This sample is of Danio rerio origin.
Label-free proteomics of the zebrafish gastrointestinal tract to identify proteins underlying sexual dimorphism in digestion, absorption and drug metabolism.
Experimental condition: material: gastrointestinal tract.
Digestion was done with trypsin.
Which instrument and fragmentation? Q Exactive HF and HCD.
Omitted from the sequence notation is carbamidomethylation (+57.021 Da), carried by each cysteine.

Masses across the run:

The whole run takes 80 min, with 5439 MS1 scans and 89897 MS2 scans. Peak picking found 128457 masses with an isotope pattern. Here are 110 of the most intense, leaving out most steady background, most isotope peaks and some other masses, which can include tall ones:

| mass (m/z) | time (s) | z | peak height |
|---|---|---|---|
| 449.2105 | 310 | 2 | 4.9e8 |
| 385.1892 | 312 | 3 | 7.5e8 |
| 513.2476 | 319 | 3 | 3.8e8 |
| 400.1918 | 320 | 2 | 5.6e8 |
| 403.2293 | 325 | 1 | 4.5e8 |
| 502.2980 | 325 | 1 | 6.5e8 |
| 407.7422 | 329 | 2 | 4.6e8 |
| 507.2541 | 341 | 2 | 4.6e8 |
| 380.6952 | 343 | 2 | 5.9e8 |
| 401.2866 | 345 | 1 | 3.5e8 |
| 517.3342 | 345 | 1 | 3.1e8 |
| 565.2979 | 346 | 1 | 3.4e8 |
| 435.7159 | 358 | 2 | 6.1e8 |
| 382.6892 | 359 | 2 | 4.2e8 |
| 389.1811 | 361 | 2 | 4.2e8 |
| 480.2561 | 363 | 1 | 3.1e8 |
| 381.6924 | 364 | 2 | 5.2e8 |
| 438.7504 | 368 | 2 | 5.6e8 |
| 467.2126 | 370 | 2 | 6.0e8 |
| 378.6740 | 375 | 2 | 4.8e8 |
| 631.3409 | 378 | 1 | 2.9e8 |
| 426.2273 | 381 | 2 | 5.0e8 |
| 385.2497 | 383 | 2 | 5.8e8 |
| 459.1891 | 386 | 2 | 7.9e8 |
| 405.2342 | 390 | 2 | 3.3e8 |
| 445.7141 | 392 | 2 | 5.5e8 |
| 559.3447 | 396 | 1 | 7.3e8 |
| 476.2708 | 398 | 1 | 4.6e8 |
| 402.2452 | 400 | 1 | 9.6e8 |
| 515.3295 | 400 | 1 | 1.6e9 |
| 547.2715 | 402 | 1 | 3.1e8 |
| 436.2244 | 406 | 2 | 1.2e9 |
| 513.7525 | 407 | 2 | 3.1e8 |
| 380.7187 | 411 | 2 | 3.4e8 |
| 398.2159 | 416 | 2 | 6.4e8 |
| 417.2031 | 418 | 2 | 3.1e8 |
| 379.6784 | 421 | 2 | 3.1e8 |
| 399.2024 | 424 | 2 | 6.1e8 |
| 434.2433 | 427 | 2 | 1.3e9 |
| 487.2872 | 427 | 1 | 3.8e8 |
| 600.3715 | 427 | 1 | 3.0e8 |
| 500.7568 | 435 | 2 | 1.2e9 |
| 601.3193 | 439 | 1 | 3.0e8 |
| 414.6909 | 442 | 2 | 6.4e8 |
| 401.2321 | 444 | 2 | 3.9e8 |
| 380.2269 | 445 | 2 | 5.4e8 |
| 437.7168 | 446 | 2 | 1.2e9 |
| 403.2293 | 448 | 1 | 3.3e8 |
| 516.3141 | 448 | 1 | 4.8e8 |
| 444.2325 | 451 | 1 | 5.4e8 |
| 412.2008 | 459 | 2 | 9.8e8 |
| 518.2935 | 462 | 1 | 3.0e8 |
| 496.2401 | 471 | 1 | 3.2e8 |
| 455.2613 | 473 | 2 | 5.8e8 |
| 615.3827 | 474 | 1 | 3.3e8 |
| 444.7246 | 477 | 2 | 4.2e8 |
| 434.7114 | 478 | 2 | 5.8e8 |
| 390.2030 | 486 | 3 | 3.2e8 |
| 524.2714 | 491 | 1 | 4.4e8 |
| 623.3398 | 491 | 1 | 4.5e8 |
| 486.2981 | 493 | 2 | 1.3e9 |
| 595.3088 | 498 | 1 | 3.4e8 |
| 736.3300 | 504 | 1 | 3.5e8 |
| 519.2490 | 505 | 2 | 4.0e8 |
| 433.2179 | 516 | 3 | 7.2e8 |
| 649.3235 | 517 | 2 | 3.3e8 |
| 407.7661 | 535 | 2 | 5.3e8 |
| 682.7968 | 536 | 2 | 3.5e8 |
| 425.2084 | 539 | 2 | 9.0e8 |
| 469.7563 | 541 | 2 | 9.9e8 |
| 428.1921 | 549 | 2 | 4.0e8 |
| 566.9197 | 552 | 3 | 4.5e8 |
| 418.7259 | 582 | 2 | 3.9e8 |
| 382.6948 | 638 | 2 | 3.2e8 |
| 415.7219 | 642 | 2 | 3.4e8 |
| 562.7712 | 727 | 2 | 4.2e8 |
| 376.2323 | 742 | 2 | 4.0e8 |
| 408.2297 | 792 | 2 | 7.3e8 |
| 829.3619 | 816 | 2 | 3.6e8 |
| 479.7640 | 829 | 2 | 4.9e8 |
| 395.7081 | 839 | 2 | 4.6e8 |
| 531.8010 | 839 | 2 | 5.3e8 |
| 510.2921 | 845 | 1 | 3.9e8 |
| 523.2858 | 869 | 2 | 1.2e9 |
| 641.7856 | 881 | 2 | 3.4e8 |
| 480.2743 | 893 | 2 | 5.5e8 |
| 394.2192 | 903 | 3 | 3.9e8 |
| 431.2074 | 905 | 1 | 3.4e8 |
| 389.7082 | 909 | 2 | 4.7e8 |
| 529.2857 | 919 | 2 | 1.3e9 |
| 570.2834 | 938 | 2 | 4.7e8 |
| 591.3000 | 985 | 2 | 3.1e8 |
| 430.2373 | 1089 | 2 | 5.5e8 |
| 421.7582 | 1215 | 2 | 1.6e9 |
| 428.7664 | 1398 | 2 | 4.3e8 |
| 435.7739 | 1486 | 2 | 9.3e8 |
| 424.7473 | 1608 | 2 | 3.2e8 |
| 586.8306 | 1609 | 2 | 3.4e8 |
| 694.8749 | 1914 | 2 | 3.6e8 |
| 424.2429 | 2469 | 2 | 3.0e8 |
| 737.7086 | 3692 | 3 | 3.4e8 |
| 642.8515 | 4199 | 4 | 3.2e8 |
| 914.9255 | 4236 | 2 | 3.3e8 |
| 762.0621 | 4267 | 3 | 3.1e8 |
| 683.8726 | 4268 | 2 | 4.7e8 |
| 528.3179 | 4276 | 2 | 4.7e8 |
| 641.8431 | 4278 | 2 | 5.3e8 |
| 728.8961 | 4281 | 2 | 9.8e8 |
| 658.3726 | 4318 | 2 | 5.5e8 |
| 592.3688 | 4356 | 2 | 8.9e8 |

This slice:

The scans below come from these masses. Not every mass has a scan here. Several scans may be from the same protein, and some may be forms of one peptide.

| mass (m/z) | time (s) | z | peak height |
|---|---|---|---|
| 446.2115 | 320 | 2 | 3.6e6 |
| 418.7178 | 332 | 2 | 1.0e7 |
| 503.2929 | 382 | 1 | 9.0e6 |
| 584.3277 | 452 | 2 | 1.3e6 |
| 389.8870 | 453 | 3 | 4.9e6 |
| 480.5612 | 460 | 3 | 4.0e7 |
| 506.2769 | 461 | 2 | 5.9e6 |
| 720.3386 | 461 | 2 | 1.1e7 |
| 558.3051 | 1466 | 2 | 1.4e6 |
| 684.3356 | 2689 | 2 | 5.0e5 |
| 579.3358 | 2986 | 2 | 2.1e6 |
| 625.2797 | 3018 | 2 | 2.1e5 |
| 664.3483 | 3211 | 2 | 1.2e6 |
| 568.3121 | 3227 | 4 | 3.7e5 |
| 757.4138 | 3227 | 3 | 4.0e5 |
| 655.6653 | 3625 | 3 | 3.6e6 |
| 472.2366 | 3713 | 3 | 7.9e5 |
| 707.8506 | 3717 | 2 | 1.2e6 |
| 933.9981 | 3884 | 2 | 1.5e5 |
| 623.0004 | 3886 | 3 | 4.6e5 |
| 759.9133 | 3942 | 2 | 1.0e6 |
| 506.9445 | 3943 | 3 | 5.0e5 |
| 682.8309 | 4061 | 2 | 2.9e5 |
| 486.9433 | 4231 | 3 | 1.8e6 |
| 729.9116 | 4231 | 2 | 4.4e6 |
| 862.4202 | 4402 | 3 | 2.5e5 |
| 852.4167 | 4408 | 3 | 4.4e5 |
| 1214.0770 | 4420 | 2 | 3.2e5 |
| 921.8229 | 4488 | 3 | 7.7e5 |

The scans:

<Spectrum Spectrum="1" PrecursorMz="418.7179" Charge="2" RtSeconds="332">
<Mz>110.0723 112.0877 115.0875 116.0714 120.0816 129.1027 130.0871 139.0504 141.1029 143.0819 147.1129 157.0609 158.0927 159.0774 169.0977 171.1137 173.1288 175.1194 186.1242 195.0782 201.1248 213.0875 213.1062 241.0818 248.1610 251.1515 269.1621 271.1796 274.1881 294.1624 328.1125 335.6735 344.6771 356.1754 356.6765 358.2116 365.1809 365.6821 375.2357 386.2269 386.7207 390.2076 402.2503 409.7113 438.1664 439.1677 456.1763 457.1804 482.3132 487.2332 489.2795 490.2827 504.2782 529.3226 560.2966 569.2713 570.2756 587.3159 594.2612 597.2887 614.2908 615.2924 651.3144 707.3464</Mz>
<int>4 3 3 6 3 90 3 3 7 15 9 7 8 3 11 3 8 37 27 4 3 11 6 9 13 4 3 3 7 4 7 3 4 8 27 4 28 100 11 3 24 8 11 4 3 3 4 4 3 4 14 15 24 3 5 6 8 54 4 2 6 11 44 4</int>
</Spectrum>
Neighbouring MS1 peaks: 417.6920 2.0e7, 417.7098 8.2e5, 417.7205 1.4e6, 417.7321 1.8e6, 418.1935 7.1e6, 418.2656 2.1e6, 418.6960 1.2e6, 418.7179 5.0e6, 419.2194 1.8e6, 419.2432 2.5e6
Ranking:
1. GKM[+15.9949]ESIR (highly likely)
Identified fragments: 112.09: imm R-NH3, 158.09: y1-NH3, 169.10: b2-NH3, 175.12: y1, 186.12: b2, 269.16: b3-CH4SO, 271.18: y2-NH3, 358.21: y3-NH3, 375.24: y3, 386.72: parent-CH4SO^2, 390.21: y6^2, 409.71: parent-H2O^2, 504.28: y4, 587.32: y5-CH4SO, 651.31: y5

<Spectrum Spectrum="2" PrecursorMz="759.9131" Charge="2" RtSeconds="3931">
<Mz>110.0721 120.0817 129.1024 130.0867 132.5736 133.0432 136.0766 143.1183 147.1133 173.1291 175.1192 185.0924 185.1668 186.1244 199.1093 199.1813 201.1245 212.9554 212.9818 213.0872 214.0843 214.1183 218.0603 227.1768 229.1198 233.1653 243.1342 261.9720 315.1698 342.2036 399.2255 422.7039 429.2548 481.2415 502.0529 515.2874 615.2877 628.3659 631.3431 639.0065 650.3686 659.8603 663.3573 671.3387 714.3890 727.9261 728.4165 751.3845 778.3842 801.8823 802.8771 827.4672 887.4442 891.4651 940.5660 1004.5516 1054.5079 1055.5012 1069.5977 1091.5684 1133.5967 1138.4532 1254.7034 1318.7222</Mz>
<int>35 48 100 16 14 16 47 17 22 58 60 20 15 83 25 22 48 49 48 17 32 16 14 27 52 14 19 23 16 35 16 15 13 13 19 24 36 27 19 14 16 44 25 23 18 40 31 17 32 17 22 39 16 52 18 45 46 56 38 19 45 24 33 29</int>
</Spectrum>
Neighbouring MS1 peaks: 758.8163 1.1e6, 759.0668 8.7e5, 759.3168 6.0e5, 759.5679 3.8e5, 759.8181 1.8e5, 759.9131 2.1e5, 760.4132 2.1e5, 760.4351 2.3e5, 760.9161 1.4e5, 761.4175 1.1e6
Ranking:
1. TVGKEIIDM[+15.9949]VLER (almost certain)
Identified fragments: 173.13: a2, 175.12: y1, 201.12: b2, 315.17: int. GKE, 342.20: int. IID, 515.29: b5, 628.37: b6, 631.34: y10^2, 659.86: y11^2, 663.36: y5, 778.38: y6, 827.47: y7-CH4SO, 891.47: y7, 1004.55: y8, 1069.60: y9-CH4SO, 1133.60: y9, 1318.72: y11

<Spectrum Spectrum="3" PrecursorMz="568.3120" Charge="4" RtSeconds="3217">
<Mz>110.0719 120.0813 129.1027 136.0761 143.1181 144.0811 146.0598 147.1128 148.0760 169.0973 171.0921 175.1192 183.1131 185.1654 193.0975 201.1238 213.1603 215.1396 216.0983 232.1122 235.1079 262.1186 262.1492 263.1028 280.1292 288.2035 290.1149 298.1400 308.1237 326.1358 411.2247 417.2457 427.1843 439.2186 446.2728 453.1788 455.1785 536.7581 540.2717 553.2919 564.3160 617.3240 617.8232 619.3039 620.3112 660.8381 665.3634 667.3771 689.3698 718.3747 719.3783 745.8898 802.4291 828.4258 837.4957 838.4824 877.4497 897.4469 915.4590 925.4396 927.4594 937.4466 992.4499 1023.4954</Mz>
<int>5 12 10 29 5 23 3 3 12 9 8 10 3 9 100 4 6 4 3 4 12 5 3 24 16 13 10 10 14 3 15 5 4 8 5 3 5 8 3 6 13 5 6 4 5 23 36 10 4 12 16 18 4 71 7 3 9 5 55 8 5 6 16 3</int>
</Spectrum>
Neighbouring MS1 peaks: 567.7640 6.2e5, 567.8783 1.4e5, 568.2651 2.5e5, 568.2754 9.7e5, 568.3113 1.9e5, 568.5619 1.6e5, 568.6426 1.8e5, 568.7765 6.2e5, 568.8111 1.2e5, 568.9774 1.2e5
Ranking:
1. KPGPSSILGISQLRPGTEGGYR (highly likely)
Identified fragments: 136.08: imm Y, 175.12: y1, 553.29: y10^2, 617.32: y11^2, 617.82: y11^2 13C, 660.84: y12^2, 667.38: b7, 745.89: y14^2, 802.43: y15^2

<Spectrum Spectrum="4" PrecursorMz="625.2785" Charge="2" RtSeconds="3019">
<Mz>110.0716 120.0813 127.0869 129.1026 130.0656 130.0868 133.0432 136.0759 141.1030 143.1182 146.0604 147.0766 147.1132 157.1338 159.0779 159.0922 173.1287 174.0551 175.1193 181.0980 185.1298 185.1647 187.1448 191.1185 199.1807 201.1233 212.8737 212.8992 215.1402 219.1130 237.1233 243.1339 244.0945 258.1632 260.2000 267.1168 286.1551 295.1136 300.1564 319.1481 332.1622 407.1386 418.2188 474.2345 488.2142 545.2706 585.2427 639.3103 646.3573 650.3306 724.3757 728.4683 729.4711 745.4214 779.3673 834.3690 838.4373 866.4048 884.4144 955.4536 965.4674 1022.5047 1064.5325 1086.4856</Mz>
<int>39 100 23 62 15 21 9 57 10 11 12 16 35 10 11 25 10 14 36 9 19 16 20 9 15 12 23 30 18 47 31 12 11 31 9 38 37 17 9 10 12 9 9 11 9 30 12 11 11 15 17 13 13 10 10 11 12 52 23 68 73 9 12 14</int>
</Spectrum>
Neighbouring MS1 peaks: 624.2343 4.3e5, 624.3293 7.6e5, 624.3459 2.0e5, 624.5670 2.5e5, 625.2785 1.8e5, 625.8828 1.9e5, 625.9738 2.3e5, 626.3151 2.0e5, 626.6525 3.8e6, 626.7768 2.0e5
Ranking:
1. YMACCLLYR (more likely than not)
Identified fragments: 133.04: imm C(cam), 136.08: imm Y, 175.12: y1, 267.12: a2, 295.11: b2, 724.38: y5, 884.41: y6, 955.45: y7, 1086.49: y8

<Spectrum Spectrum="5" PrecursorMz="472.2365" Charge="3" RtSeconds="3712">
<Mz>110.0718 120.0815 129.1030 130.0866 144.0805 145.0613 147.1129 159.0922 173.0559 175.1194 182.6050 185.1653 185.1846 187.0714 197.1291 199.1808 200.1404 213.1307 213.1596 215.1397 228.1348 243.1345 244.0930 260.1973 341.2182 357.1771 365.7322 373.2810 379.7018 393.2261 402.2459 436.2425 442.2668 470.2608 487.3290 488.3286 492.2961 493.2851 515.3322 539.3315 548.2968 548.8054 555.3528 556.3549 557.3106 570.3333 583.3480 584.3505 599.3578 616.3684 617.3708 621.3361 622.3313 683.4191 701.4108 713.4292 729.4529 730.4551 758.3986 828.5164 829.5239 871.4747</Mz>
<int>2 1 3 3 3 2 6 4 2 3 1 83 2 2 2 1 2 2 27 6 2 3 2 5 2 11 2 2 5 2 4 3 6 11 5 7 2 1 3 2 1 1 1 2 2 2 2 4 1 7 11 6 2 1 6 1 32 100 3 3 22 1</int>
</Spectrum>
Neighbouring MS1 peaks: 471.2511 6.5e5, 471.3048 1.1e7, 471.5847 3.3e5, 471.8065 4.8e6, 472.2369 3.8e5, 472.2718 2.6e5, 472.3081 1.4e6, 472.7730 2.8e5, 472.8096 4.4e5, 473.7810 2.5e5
Ranking:
1. DGEELLHEVAFR (highly likely)
Identified fragments: 110.07: imm H, 120.08: imm F, 145.06: a2, 173.06: b2, 175.12: y1, 379.70: y6^2, 393.23: y3, 436.24: y7^2, 492.30: y4, 548.30: y9-H2O^2, 557.31: y9^2, 621.34: y5, 758.40: y6, 871.47: y7

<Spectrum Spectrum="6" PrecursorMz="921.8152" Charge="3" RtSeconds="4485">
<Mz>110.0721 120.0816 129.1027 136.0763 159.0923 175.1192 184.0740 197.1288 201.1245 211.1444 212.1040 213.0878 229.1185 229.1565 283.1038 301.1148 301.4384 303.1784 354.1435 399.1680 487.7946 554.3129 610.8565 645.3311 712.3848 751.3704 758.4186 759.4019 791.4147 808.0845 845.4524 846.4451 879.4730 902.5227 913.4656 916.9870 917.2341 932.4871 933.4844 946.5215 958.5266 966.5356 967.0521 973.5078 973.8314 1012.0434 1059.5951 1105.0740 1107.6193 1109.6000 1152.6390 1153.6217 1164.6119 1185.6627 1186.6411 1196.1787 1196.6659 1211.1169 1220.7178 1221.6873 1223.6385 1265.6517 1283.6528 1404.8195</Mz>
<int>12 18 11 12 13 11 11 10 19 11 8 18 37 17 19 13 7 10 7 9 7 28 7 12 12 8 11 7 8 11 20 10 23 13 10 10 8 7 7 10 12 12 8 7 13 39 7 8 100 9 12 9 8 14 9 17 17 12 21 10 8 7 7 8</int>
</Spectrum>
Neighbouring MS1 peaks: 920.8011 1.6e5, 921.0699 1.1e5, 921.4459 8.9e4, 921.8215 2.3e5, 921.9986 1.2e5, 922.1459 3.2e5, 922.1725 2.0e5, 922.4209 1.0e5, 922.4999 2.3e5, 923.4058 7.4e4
Ranking:
1. VELPDWPVSDDTVLHLATAEALATAK at M+1 (highly likely)
Identified fragments: 110.07: imm H, 129.10: y1-H2O, 159.09: imm W, 201.12: a2, 229.12: b2, 946.52: y10, 1012.04: y20^2, 1059.60: y11, 1105.07: y21^2, 1196.67: y12, 1211.12: y23^2

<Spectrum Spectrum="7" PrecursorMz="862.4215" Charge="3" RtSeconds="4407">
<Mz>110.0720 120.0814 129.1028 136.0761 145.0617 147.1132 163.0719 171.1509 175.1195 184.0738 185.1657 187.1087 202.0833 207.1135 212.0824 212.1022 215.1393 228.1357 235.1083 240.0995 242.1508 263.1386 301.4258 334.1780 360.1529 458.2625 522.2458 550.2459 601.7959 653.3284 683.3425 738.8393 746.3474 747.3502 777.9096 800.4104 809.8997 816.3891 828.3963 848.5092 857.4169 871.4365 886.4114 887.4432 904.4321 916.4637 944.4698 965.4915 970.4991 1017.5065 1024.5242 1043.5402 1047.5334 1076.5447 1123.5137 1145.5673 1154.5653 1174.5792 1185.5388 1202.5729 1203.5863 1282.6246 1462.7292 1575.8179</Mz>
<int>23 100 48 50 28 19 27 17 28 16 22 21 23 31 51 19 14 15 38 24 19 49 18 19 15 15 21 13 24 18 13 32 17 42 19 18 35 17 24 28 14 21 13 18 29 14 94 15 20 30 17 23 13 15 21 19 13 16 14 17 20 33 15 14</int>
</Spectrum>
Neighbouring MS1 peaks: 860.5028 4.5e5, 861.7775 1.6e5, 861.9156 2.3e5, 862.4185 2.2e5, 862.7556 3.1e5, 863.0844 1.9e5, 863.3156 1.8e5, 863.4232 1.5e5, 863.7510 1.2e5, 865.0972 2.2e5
Ranking:
1. KLTDQCTGLQGFLIFHSFGGGTGSG (highly likely)
Identified fragments: 110.07: imm H, 120.08: imm F, 145.06: y2-H2O, 163.07: y2, 202.08: y3-H2O, 360.15: y5-H2O, 458.26: b4, 601.80: b11^2, 683.34: y14-H2O^2, 746.35: b6, 886.41: b8-H2O, 904.43: b8, 965.49: b17-NH3^2, 1017.51: b9, 1047.53: b18^2, 1123.51: y12, 1145.57: b10, 1174.58: b22-H2O^2, 1185.54: b11-NH3, 1202.57: b11, 1203.59: b23-NH3^2, 1462.73: b13, 1575.82: b14

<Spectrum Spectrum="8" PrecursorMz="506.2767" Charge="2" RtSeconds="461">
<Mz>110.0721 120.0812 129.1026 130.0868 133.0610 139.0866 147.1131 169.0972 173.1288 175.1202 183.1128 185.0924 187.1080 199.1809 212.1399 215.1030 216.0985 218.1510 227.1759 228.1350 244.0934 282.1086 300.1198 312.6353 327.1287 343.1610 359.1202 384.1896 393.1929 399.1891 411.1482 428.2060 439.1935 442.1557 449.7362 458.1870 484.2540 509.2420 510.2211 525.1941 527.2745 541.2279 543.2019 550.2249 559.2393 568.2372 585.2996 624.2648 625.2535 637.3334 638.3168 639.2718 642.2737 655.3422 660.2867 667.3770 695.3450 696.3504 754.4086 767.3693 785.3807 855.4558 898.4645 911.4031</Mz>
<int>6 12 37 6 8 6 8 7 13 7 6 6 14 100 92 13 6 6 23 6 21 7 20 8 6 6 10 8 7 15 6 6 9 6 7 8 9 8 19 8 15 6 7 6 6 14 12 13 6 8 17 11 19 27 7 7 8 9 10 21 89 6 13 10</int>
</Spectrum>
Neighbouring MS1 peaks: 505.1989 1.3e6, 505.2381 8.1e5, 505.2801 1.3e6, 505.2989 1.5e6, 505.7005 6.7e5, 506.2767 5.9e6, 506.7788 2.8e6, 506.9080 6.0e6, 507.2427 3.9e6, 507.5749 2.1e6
Ranking:
1. LIEATHEAK (almost certain)
Identified fragments: 110.07: imm H, 129.10: y1-H2O, 130.09: y1-NH3, 147.11: y1, 199.18: a2, 218.15: y2, 227.18: b2, 384.19: y7-H2O^2, 393.19: y7^2, 439.19: int. EATH, 449.74: y8^2, 484.25: y4, 585.30: y5, 767.37: y7-H2O, 785.38: y7, 898.46: y8

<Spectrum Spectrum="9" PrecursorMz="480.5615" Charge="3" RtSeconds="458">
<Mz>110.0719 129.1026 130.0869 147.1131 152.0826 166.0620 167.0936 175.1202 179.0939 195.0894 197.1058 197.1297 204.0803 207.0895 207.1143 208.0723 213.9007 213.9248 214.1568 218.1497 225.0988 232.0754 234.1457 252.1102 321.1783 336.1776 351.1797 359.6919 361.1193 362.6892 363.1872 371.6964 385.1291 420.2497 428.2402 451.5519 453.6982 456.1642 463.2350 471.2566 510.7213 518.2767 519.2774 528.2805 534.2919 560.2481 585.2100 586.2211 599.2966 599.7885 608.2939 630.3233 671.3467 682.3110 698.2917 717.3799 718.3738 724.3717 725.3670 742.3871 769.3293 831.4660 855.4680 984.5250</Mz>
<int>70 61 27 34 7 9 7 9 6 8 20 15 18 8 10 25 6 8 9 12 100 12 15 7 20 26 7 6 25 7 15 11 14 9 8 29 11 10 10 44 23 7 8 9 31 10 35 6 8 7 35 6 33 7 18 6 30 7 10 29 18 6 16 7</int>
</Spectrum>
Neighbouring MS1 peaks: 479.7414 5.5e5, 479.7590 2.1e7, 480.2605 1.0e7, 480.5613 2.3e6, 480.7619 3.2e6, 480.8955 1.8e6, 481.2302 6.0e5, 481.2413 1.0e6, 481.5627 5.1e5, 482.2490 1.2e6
Ranking:
1. SHCAEIAHNVSSK (almost certain)
Identified fragments: 110.07: imm H, 129.10: y1-H2O, 130.09: y1-NH3, 147.11: y1, 197.11: a2, 204.08: int. CA-CO, 207.09: b2-H2O, 225.10: b2, 232.08: int. CA, 234.15: y2, 252.11: int. HN, 321.18: y3, 336.18: y6^2, 351.18: int. HNV, 361.12: int. CAE, 362.69: y7-H2O^2, 363.19: y7-NH3^2, 371.70: y7^2, 385.13: b3, 420.25: y4, 428.24: y8^2, 451.55: y12^3, 453.70: b8^2, 456.16: b4, 510.72: b9^2, 519.28: y10-H2O^2, 528.28: y10^2, 534.29: y5, 560.25: b10^2, 585.21: b5, 599.30: y11-H2O^2, 599.79: y11-NH3^2, 608.29: y11^2, 671.35: y6, 698.29: b6, 724.37: y7-H2O, 725.37: y7-NH3, 742.39: y7, 769.33: b7, 855.47: y8, 984.53: y9

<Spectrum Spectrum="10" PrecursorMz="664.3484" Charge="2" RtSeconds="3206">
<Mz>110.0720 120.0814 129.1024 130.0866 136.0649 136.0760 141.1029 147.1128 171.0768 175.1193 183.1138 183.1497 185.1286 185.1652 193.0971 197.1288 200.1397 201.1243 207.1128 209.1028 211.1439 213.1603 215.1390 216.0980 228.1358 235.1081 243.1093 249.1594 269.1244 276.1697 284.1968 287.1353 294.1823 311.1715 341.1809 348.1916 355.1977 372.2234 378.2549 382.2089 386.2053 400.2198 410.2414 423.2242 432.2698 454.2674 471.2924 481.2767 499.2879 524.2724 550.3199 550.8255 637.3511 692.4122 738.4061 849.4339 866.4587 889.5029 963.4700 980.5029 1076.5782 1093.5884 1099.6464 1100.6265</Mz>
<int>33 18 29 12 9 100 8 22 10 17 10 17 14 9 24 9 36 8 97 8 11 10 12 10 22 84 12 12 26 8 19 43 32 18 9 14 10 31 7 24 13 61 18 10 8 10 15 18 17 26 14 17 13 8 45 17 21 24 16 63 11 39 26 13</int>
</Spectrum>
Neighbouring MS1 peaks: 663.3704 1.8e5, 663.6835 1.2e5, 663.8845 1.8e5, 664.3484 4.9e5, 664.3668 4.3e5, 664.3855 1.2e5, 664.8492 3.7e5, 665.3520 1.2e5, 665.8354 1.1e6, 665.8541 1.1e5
Ranking:
1. AYLNQTITEFK (almost certain)
Identified fragments: 120.08: imm F, 129.10: y1-H2O, 130.09: y1-NH3, 136.08: imm Y, 147.11: y1, 197.13: int. TI-H2O, 200.14: int. LN-CO, 207.11: a2, 215.14: int. TI, 228.14: int. LN, 235.11: b2, 243.11: int. NQ, 276.17: y2-H2O, 294.18: y2, 348.19: b3, 423.22: y3, 524.27: y4, 637.35: y5, 738.41: y6, 849.43: y7-NH3, 866.46: y7, 963.47: y8-NH3, 980.50: y8, 1093.59: y9

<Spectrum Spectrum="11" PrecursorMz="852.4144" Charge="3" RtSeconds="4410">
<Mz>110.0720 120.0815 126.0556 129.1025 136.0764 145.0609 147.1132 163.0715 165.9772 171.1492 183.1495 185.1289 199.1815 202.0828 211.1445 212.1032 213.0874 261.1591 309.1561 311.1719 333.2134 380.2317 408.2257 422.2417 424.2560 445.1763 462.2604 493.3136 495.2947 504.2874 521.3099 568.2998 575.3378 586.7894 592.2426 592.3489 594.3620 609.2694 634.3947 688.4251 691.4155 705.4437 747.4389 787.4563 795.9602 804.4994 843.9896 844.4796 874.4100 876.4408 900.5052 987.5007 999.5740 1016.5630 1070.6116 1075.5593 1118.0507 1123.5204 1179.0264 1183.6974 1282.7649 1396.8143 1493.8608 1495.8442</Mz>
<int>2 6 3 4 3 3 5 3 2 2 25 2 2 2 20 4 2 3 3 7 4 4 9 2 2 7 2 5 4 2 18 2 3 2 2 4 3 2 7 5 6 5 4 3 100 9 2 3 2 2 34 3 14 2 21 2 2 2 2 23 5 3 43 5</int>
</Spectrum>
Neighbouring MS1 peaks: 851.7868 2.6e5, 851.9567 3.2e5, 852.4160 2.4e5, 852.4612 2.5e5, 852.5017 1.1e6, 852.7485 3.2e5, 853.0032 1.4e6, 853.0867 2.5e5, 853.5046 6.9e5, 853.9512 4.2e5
Ranking:
1. KLADQCTGLQGFLIFHSFGGGTGSG (more likely than not)
Identified fragments: 110.07: imm H, 120.08: imm F, 145.06: y2-H2O, 163.07: y2, 202.08: y3-H2O, 586.79: b11^2, 874.41: b8, 987.50: b9, 1118.05: b21^2, 1123.52: y12

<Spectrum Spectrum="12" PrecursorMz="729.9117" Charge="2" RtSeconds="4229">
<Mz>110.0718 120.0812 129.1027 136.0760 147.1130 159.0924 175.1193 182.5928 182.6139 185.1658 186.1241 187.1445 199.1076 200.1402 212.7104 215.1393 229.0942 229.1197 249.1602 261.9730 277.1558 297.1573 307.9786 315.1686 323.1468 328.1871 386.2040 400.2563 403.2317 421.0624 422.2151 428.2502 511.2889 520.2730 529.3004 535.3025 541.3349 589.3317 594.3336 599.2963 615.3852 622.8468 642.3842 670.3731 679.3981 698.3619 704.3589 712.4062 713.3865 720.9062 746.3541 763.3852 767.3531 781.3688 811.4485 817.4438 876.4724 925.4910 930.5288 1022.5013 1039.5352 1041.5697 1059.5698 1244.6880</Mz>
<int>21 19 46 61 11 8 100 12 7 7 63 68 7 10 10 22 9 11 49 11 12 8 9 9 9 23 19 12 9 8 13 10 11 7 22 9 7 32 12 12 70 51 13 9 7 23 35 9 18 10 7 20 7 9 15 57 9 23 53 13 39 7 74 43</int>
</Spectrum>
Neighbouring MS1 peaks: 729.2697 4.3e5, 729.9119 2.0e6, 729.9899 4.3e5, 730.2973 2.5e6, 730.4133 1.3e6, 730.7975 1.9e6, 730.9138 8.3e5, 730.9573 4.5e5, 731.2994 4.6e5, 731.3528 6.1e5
Ranking:
1. TIGKEIIDSVLDR (almost certain)
Identified fragments: 175.12: y1, 186.12: int. GK, 187.14: a2, 215.14: b2, 229.12: int. ID, 297.16: int. GKE-H2O, 315.17: int. GKE, 328.19: int. VLD, 386.20: y3-NH3, 400.26: b4, 403.23: y3, 428.25: int. IGKE, 511.29: b5-H2O, 529.30: b5, 589.33: y5, 594.33: y10^2, 622.85: y11^2, 642.38: b6, 704.36: y6, 720.91: parent-H2O^2, 817.44: y7, 930.53: y8, 1041.57: y9-H2O, 1059.57: y9, 1244.69: y11

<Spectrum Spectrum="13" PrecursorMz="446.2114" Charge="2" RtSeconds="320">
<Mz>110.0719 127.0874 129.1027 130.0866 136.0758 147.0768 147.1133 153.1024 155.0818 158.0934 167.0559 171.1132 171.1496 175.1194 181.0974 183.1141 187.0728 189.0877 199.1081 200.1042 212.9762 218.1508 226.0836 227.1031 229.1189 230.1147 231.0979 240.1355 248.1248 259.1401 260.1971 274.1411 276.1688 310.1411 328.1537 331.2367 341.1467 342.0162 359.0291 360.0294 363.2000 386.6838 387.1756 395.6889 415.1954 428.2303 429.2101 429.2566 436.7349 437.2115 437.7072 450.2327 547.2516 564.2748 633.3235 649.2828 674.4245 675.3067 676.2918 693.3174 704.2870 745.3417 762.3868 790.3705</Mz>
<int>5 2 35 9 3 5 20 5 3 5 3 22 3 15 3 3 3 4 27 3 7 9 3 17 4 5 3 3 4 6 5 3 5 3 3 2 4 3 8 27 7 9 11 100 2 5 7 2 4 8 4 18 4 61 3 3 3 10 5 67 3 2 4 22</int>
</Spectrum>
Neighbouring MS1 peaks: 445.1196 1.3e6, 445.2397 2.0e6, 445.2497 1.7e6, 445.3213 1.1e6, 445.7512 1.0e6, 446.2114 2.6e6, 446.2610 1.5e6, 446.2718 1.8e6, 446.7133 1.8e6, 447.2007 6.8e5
Ranking:
1. TPENSSTR (almost certain)
Identified fragments: 158.09: y1-NH3, 171.11: a2, 175.12: y1, 181.10: b2-H2O, 189.09: int. ST, 199.11: b2, 227.10: int. PE, 259.14: y2-NH3, 276.17: y2, 310.14: b3-H2O, 328.15: b3, 341.15: int. PEN, 363.20: y3, 386.68: y7-H2O^2, 387.18: y7-NH3^2, 395.69: y7^2, 437.21: parent-H2O^2, 450.23: y4, 547.25: y5-NH3, 564.27: y5, 675.31: y6-H2O, 676.29: y6-NH3, 693.32: y6, 790.37: y7

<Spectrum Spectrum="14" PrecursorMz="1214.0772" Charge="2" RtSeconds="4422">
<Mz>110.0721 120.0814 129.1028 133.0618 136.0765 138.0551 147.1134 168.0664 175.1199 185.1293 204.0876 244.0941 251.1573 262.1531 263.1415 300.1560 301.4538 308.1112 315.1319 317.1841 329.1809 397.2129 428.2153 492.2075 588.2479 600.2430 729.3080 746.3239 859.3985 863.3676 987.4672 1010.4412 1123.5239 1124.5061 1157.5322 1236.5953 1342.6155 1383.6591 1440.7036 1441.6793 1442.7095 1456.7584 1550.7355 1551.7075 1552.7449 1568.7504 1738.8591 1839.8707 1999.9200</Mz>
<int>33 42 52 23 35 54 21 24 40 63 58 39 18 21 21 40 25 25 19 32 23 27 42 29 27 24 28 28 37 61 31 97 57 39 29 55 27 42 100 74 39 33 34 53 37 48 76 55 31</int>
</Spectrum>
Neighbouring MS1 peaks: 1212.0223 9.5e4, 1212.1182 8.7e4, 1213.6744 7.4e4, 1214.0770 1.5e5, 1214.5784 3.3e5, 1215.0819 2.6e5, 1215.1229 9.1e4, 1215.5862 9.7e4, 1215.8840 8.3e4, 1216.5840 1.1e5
Ranking:
1. LADQCTGLQGFLIFHSFGGGTGSG (almost certain)
Identified fragments: 110.07: imm H, 120.08: imm F, 185.13: b2, 244.09: int. DQ, 300.16: b3, 315.13: int. ADQ, 428.22: b4, 492.21: y7, 588.25: b5, 746.32: b7, 859.40: b8, 863.37: y10, 987.47: b9, 1010.44: y11, 1123.52: y12, 1157.53: y23^2, 1236.60: y13, 1383.66: y14, 1440.70: y15, 1550.74: y16-H2O, 1551.71: y16-NH3, 1568.75: y16, 1738.86: y18, 1999.92: y20

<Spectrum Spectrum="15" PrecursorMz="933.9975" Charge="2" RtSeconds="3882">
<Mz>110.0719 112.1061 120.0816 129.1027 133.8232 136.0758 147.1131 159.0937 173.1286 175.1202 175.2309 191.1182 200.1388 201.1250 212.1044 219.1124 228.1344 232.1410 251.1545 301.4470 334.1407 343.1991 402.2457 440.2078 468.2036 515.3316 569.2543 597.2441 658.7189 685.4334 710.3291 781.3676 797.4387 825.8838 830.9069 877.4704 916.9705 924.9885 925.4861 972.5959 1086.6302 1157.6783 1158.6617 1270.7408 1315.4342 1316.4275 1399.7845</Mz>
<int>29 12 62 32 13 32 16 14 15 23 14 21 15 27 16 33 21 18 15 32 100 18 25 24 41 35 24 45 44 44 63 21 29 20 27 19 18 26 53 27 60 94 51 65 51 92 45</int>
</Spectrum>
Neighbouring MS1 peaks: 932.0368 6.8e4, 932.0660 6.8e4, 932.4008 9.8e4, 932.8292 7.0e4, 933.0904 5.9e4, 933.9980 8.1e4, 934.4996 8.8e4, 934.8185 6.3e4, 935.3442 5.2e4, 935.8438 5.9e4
Ranking:
1. LCGHELANSTVGILGLGR (almost certain)
Identified fragments: 110.07: imm H, 173.13: int. TV-CO, 175.12: y1, 201.13: int. TV, 228.13: int. GLG, 232.14: y2, 402.25: y4, 440.21: a4, 468.20: b4, 515.33: y5, 569.25: a5, 597.24: b5, 685.43: y7, 710.33: b6, 781.37: b7, 797.44: y16^2, 877.47: y17^2, 924.99: parent-H2O^2, 925.49: parent-NH3^2, 972.60: y10, 1086.63: y11, 1157.68: y12, 1270.74: y13, 1399.78: y14

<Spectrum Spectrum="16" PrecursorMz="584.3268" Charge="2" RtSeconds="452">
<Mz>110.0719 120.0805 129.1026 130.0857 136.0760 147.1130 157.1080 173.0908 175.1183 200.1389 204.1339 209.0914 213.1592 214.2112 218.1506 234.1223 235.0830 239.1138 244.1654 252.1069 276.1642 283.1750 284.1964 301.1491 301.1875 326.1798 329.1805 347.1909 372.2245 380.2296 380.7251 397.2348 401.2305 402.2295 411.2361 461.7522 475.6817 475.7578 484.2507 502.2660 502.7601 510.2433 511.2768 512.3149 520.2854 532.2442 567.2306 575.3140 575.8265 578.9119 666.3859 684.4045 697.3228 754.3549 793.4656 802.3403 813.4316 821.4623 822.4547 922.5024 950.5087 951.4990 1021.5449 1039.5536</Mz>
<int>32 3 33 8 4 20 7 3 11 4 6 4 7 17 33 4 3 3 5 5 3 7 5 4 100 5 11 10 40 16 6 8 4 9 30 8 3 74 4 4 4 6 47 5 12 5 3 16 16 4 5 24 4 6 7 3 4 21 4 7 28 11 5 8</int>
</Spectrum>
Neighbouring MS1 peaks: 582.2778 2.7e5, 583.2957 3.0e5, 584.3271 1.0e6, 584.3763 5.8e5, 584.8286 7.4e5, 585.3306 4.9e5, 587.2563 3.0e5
Against scan 8, the neutral mass is about 156.10 Da heavier. The peaks in common include that scan's y1, y2 and y4.
Ranking:
1. RLIEATHEAK (almost certain)
Identified fragments: 110.07: imm H, 129.10: y1-H2O, 130.09: y1-NH3, 147.11: y1, 173.09: int. AT, 200.14: y2-H2O, 218.15: y2, 239.11: int. TH, 283.18: b5-H2O^2, 329.18: y3-H2O, 347.19: y3, 402.23: b7-H2O^2, 411.24: b7^2, 475.76: b8^2, 484.25: y4, 502.27: b9-H2O^2, 502.76: b9-NH3^2, 511.28: b9^2, 512.31: b4, 684.40: b6, 793.47: a7, 821.46: b7, 950.51: b8, 1021.54: b9

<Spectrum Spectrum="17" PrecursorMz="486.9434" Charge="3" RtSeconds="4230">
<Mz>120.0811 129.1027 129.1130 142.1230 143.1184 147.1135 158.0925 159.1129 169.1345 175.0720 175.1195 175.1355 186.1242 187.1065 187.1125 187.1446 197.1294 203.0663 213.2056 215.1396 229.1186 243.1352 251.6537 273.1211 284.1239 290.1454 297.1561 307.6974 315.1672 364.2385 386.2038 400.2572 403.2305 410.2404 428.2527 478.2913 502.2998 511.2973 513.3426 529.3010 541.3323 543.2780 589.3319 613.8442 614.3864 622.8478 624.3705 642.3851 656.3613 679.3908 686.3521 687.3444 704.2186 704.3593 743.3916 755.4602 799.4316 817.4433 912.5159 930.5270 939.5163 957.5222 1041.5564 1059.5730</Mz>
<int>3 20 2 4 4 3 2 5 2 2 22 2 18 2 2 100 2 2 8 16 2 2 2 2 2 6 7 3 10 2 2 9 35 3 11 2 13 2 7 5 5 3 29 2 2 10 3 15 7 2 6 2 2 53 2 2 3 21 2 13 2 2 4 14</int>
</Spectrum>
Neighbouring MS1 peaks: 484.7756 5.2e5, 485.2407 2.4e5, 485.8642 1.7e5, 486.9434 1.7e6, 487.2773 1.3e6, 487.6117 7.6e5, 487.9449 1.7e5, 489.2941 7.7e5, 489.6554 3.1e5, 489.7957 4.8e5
Same neutral mass as scan 12, at another charge and at about the same time. The peaks in common include that scan's y1, y3, y5, y6, y7, y8, y9 and y11^2.
Ranking:
1. TIGKEIIDSVLDR (almost certain)
Identified fragments: 129.11: imm R, 158.09: y1-NH3, 159.11: int. SV-CO, 175.07: int. DS-CO, 175.12: y1, 186.12: int. GK, 187.11: int. SV, 187.14: a2, 197.13: b2-H2O, 203.07: int. DS, 215.14: b2, 229.12: int. ID, 243.14: int. EI, 251.65: y4^2, 273.12: y2-NH3, 290.15: y2, 297.16: int. GKE-H2O, 315.17: int. GKE, 386.20: y3-NH3, 400.26: b4, 403.23: y3, 428.25: int. IGKE, 502.30: y4, 529.30: b5, 589.33: y5, 613.84: y11-H2O^2, 614.39: a6, 622.85: y11^2, 624.37: b6-H2O, 642.39: b6, 679.39: y12^2, 686.35: y6-H2O, 704.36: y6, 799.43: y7-H2O, 817.44: y7, 912.52: y8-H2O, 930.53: y8, 939.52: b9-H2O, 957.52: b9, 1041.56: y9-H2O, 1059.57: y9

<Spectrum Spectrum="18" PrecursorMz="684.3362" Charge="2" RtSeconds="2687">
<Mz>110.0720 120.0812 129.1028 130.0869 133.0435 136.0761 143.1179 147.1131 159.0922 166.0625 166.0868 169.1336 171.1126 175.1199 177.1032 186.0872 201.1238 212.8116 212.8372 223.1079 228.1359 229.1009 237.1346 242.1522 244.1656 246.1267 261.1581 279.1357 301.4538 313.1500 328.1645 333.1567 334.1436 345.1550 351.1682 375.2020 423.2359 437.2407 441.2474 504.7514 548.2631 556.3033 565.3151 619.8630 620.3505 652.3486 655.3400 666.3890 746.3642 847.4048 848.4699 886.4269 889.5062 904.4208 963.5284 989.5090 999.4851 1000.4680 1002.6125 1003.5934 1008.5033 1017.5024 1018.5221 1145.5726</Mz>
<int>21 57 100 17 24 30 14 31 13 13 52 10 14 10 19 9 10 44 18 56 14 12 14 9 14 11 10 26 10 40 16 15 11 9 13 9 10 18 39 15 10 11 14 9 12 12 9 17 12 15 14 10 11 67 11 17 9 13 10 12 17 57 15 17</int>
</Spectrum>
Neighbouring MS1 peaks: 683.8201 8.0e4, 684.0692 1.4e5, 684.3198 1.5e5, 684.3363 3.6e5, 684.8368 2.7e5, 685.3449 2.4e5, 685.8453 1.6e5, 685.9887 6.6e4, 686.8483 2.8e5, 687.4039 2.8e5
Compared with scan 7, this peptide measures about 1217.58 Da lighter. The peaks in common include scan 7's b6, b8, b9 and b10.
Ranking:
1. KLTDQCTGLQGF (almost certain)
Identified fragments: 120.08: imm F, 133.04: imm C(cam), 166.09: y1, 223.11: y2, 333.16: y3-H2O, 334.14: y3-NH3, 351.17: y3, 746.36: b6, 847.40: b7, 904.42: b8, 989.51: a9, 999.49: b9-H2O, 1000.47: b9-NH3, 1017.50: b9, 1145.57: b10

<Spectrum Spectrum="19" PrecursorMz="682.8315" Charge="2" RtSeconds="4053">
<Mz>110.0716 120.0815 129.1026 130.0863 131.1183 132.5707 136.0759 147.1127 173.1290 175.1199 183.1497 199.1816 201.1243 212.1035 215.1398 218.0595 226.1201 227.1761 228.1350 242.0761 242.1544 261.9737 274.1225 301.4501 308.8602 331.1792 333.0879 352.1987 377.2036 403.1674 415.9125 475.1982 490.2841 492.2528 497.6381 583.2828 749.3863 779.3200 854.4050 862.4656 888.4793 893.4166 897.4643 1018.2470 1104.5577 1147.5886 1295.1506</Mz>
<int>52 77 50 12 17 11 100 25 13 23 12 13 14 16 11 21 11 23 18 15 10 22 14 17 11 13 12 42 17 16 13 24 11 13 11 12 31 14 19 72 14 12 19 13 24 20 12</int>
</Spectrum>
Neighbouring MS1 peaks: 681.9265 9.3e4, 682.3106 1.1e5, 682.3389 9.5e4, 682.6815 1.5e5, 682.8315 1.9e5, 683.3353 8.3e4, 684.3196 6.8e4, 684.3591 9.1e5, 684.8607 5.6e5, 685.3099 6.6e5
Ranking:
1. GCDGILCVLTEK (almost certain)
Identified fragments: 129.10: y1-H2O, 130.09: y1-NH3, 147.11: y1, 218.06: b2, 333.09: b3, 377.20: y3, 490.28: y4, 749.39: y6, 862.47: y7, 1147.59: y10

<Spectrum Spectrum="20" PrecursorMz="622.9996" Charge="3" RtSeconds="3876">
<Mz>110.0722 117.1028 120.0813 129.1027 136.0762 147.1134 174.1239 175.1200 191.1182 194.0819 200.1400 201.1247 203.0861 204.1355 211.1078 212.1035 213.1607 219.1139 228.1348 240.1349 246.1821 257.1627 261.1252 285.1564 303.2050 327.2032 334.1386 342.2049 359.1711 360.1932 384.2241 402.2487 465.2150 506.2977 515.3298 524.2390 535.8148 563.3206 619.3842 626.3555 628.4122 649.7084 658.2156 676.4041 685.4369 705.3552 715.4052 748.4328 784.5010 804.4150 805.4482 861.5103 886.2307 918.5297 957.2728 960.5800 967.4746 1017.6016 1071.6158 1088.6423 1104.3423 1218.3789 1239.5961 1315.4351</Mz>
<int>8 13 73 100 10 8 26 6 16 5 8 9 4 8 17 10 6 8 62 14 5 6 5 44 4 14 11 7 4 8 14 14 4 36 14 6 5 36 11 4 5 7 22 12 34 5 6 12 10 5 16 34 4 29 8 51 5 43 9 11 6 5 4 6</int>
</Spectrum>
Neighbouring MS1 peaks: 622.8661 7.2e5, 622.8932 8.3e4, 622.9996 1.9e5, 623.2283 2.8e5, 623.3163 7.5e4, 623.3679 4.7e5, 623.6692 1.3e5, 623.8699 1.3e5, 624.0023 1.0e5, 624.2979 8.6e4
The same neutral mass as scan 15, in a different charge state and at about the same time. Shared peaks include that scan's y1, y4, y5 and y7.
Ranking:
1. LCGHELANSTVGILGLGR (highly likely)
Identified fragments: 110.07: imm H, 175.12: y1, 402.25: y4, 515.33: y5, 628.41: y6, 685.44: y7, 784.50: y8, 1239.60: b12

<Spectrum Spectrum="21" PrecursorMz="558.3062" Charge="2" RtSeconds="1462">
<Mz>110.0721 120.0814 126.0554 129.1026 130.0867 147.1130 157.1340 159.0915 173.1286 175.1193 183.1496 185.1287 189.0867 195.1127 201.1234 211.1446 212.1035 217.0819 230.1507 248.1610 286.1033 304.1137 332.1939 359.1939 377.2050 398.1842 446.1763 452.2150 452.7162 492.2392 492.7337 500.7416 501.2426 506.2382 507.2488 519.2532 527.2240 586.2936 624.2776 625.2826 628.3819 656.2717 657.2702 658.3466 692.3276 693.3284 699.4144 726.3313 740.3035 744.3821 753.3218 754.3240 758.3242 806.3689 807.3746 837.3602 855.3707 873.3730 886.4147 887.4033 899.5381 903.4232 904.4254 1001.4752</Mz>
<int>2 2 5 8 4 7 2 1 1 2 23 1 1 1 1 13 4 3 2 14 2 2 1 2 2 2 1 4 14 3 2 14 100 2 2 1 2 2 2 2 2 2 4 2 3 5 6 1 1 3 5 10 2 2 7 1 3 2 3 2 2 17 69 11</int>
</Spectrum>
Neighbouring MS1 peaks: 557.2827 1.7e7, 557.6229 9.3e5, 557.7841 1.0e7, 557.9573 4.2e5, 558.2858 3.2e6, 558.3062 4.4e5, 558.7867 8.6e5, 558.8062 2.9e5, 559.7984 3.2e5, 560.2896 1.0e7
Ranking:
1. SESIAAPVSVR (highly likely)
Identified fragments: 175.12: y1, 189.09: a2, 217.08: b2, 286.10: b3-H2O, 304.11: b3, 628.38: y6, 699.41: y7, 899.54: y9
Likely interfering peptide: IPPNWEETK/2 at m/z 557.28, with 147.11: y1, 211.14: b2, 248.16: y2, 377.21: y3, 692.33: y5, 806.37: y6, 903.42: y7

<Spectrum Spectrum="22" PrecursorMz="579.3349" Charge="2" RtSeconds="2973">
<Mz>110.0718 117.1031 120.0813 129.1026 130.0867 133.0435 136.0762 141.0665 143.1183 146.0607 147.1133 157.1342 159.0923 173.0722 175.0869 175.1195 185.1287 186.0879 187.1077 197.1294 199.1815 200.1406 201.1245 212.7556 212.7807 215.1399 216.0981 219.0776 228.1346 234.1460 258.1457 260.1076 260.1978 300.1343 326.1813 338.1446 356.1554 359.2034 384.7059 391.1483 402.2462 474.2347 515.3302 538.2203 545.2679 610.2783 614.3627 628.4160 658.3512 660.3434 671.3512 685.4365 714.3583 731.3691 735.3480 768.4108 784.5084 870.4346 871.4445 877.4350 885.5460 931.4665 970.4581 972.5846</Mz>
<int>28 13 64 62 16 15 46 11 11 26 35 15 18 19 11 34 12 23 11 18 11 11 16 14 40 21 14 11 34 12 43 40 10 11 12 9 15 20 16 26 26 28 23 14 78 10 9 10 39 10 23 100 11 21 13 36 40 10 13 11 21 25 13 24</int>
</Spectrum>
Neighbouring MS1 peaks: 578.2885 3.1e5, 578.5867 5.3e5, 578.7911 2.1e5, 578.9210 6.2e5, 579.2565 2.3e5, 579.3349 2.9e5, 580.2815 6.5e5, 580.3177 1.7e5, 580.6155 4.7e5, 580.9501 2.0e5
Compared with scan 20, this peptide measures about 709.32 Da lighter. Shared peaks include scan 20's y1, y4, y5, y6, y7 and y8.
Ranking:
1. ANSTVGILGLGR (almost certain)
Identified fragments: 175.12: y1, 186.09: b2, 228.13: int. GLG, 258.15: int. TVG, 356.16: b4-H2O, 402.25: y4, 515.33: y5, 628.42: y6, 685.44: y7, 784.51: y8, 885.55: y9, 972.58: y10

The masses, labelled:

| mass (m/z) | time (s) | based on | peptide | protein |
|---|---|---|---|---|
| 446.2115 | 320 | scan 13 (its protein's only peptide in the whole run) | TPENSSTR | si:ch211-150o23.2 (rests on one peptide) |
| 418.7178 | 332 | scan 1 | GKM[+15.9949]ESIR | gsta.1 |
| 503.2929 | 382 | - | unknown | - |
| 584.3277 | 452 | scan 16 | RLIEATHEAK | grhprb |
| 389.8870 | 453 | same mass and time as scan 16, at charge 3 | RLIEATHEAK | grhprb |
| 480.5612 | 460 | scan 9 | SHCAEIAHNVSSK | rpl32 |
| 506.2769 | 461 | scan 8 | LIEATHEAK | grhprb |
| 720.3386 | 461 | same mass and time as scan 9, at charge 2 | SHCAEIAHNVSSK | rpl32 |
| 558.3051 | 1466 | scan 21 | SESIAAPVSVR | usp47 |
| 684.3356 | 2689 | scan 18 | KLTDQCTGLQGF | a variant or close relative of tuba8l2 |
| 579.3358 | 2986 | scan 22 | ANSTVGILGLGR | grhprb |
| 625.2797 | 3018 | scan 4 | YMACCLLYR (uncertain) | tuba8l2, if the peptide is right |
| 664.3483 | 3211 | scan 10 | AYLNQTITEFK | usp47 |
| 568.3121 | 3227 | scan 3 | KPGPSSILGISQLRPGTEGGYR | adprh |
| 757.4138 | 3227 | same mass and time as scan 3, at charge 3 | KPGPSSILGISQLRPGTEGGYR | adprh |
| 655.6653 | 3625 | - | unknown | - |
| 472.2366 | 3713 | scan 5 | DGEELLHEVAFR | adprh |
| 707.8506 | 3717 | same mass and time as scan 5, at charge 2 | DGEELLHEVAFR | adprh |
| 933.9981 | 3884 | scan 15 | LCGHELANSTVGILGLGR | grhprb |
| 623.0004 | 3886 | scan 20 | LCGHELANSTVGILGLGR | grhprb |
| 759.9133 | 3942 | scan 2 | TVGKEIIDM[+15.9949]VLER | a variant or close relative of tuba8l2 |
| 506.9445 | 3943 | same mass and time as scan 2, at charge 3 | TVGKEIIDM[+15.9949]VLER | a variant or close relative of tuba8l2 |
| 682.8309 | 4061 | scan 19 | GCDGILCVLTEK | grhprb |
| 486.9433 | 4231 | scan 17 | TIGKEIIDSVLDR | tuba8l2 |
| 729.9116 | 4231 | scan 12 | TIGKEIIDSVLDR | tuba8l2 |
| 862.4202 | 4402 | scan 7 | KLTDQCTGLQGFLIFHSFGGGTGSG | a variant or close relative of tuba8l2 |
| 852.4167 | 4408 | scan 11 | KLADQCTGLQGFLIFHSFGGGTGSG (uncertain) | a variant or close relative of tuba8l2, if the peptide is right |
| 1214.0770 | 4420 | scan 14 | LADQCTGLQGFLIFHSFGGGTGSG | a variant or close relative of tuba8l2 |
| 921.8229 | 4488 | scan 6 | VELPDWPVSDDTVLHLATAEALATAK at M+1 | adprh |

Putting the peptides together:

- Scans 2, 7, 12, 14, 17 and 18: 5 peptides of Tubulin alpha chain (tuba8l2, Q6PC95) or of its close relatives. Scans 4 and 11 may belong here too.
- Scans 3, 5 and 6: 3 peptides of ADP-ribosylarginine hydrolase (adprh, Q6DBR3). These scans cover residues 52-89 and 101-122 of its 353 residues.
- Scans 8, 15, 16, 19, 20 and 22: 5 peptides of Glyoxylate reductase/hydroxypyruvate reductase (grhprb, F1QYH7). These scans cover residues 74-85, 158-167 and 179-196 of its 361 residues.
- Scans 10 and 21: 2 peptides of Ubiquitin carboxyl-terminal hydrolase 47 (usp47, A0A8M9QBK3). These scans cover residues 726-747 of its 1374 residues.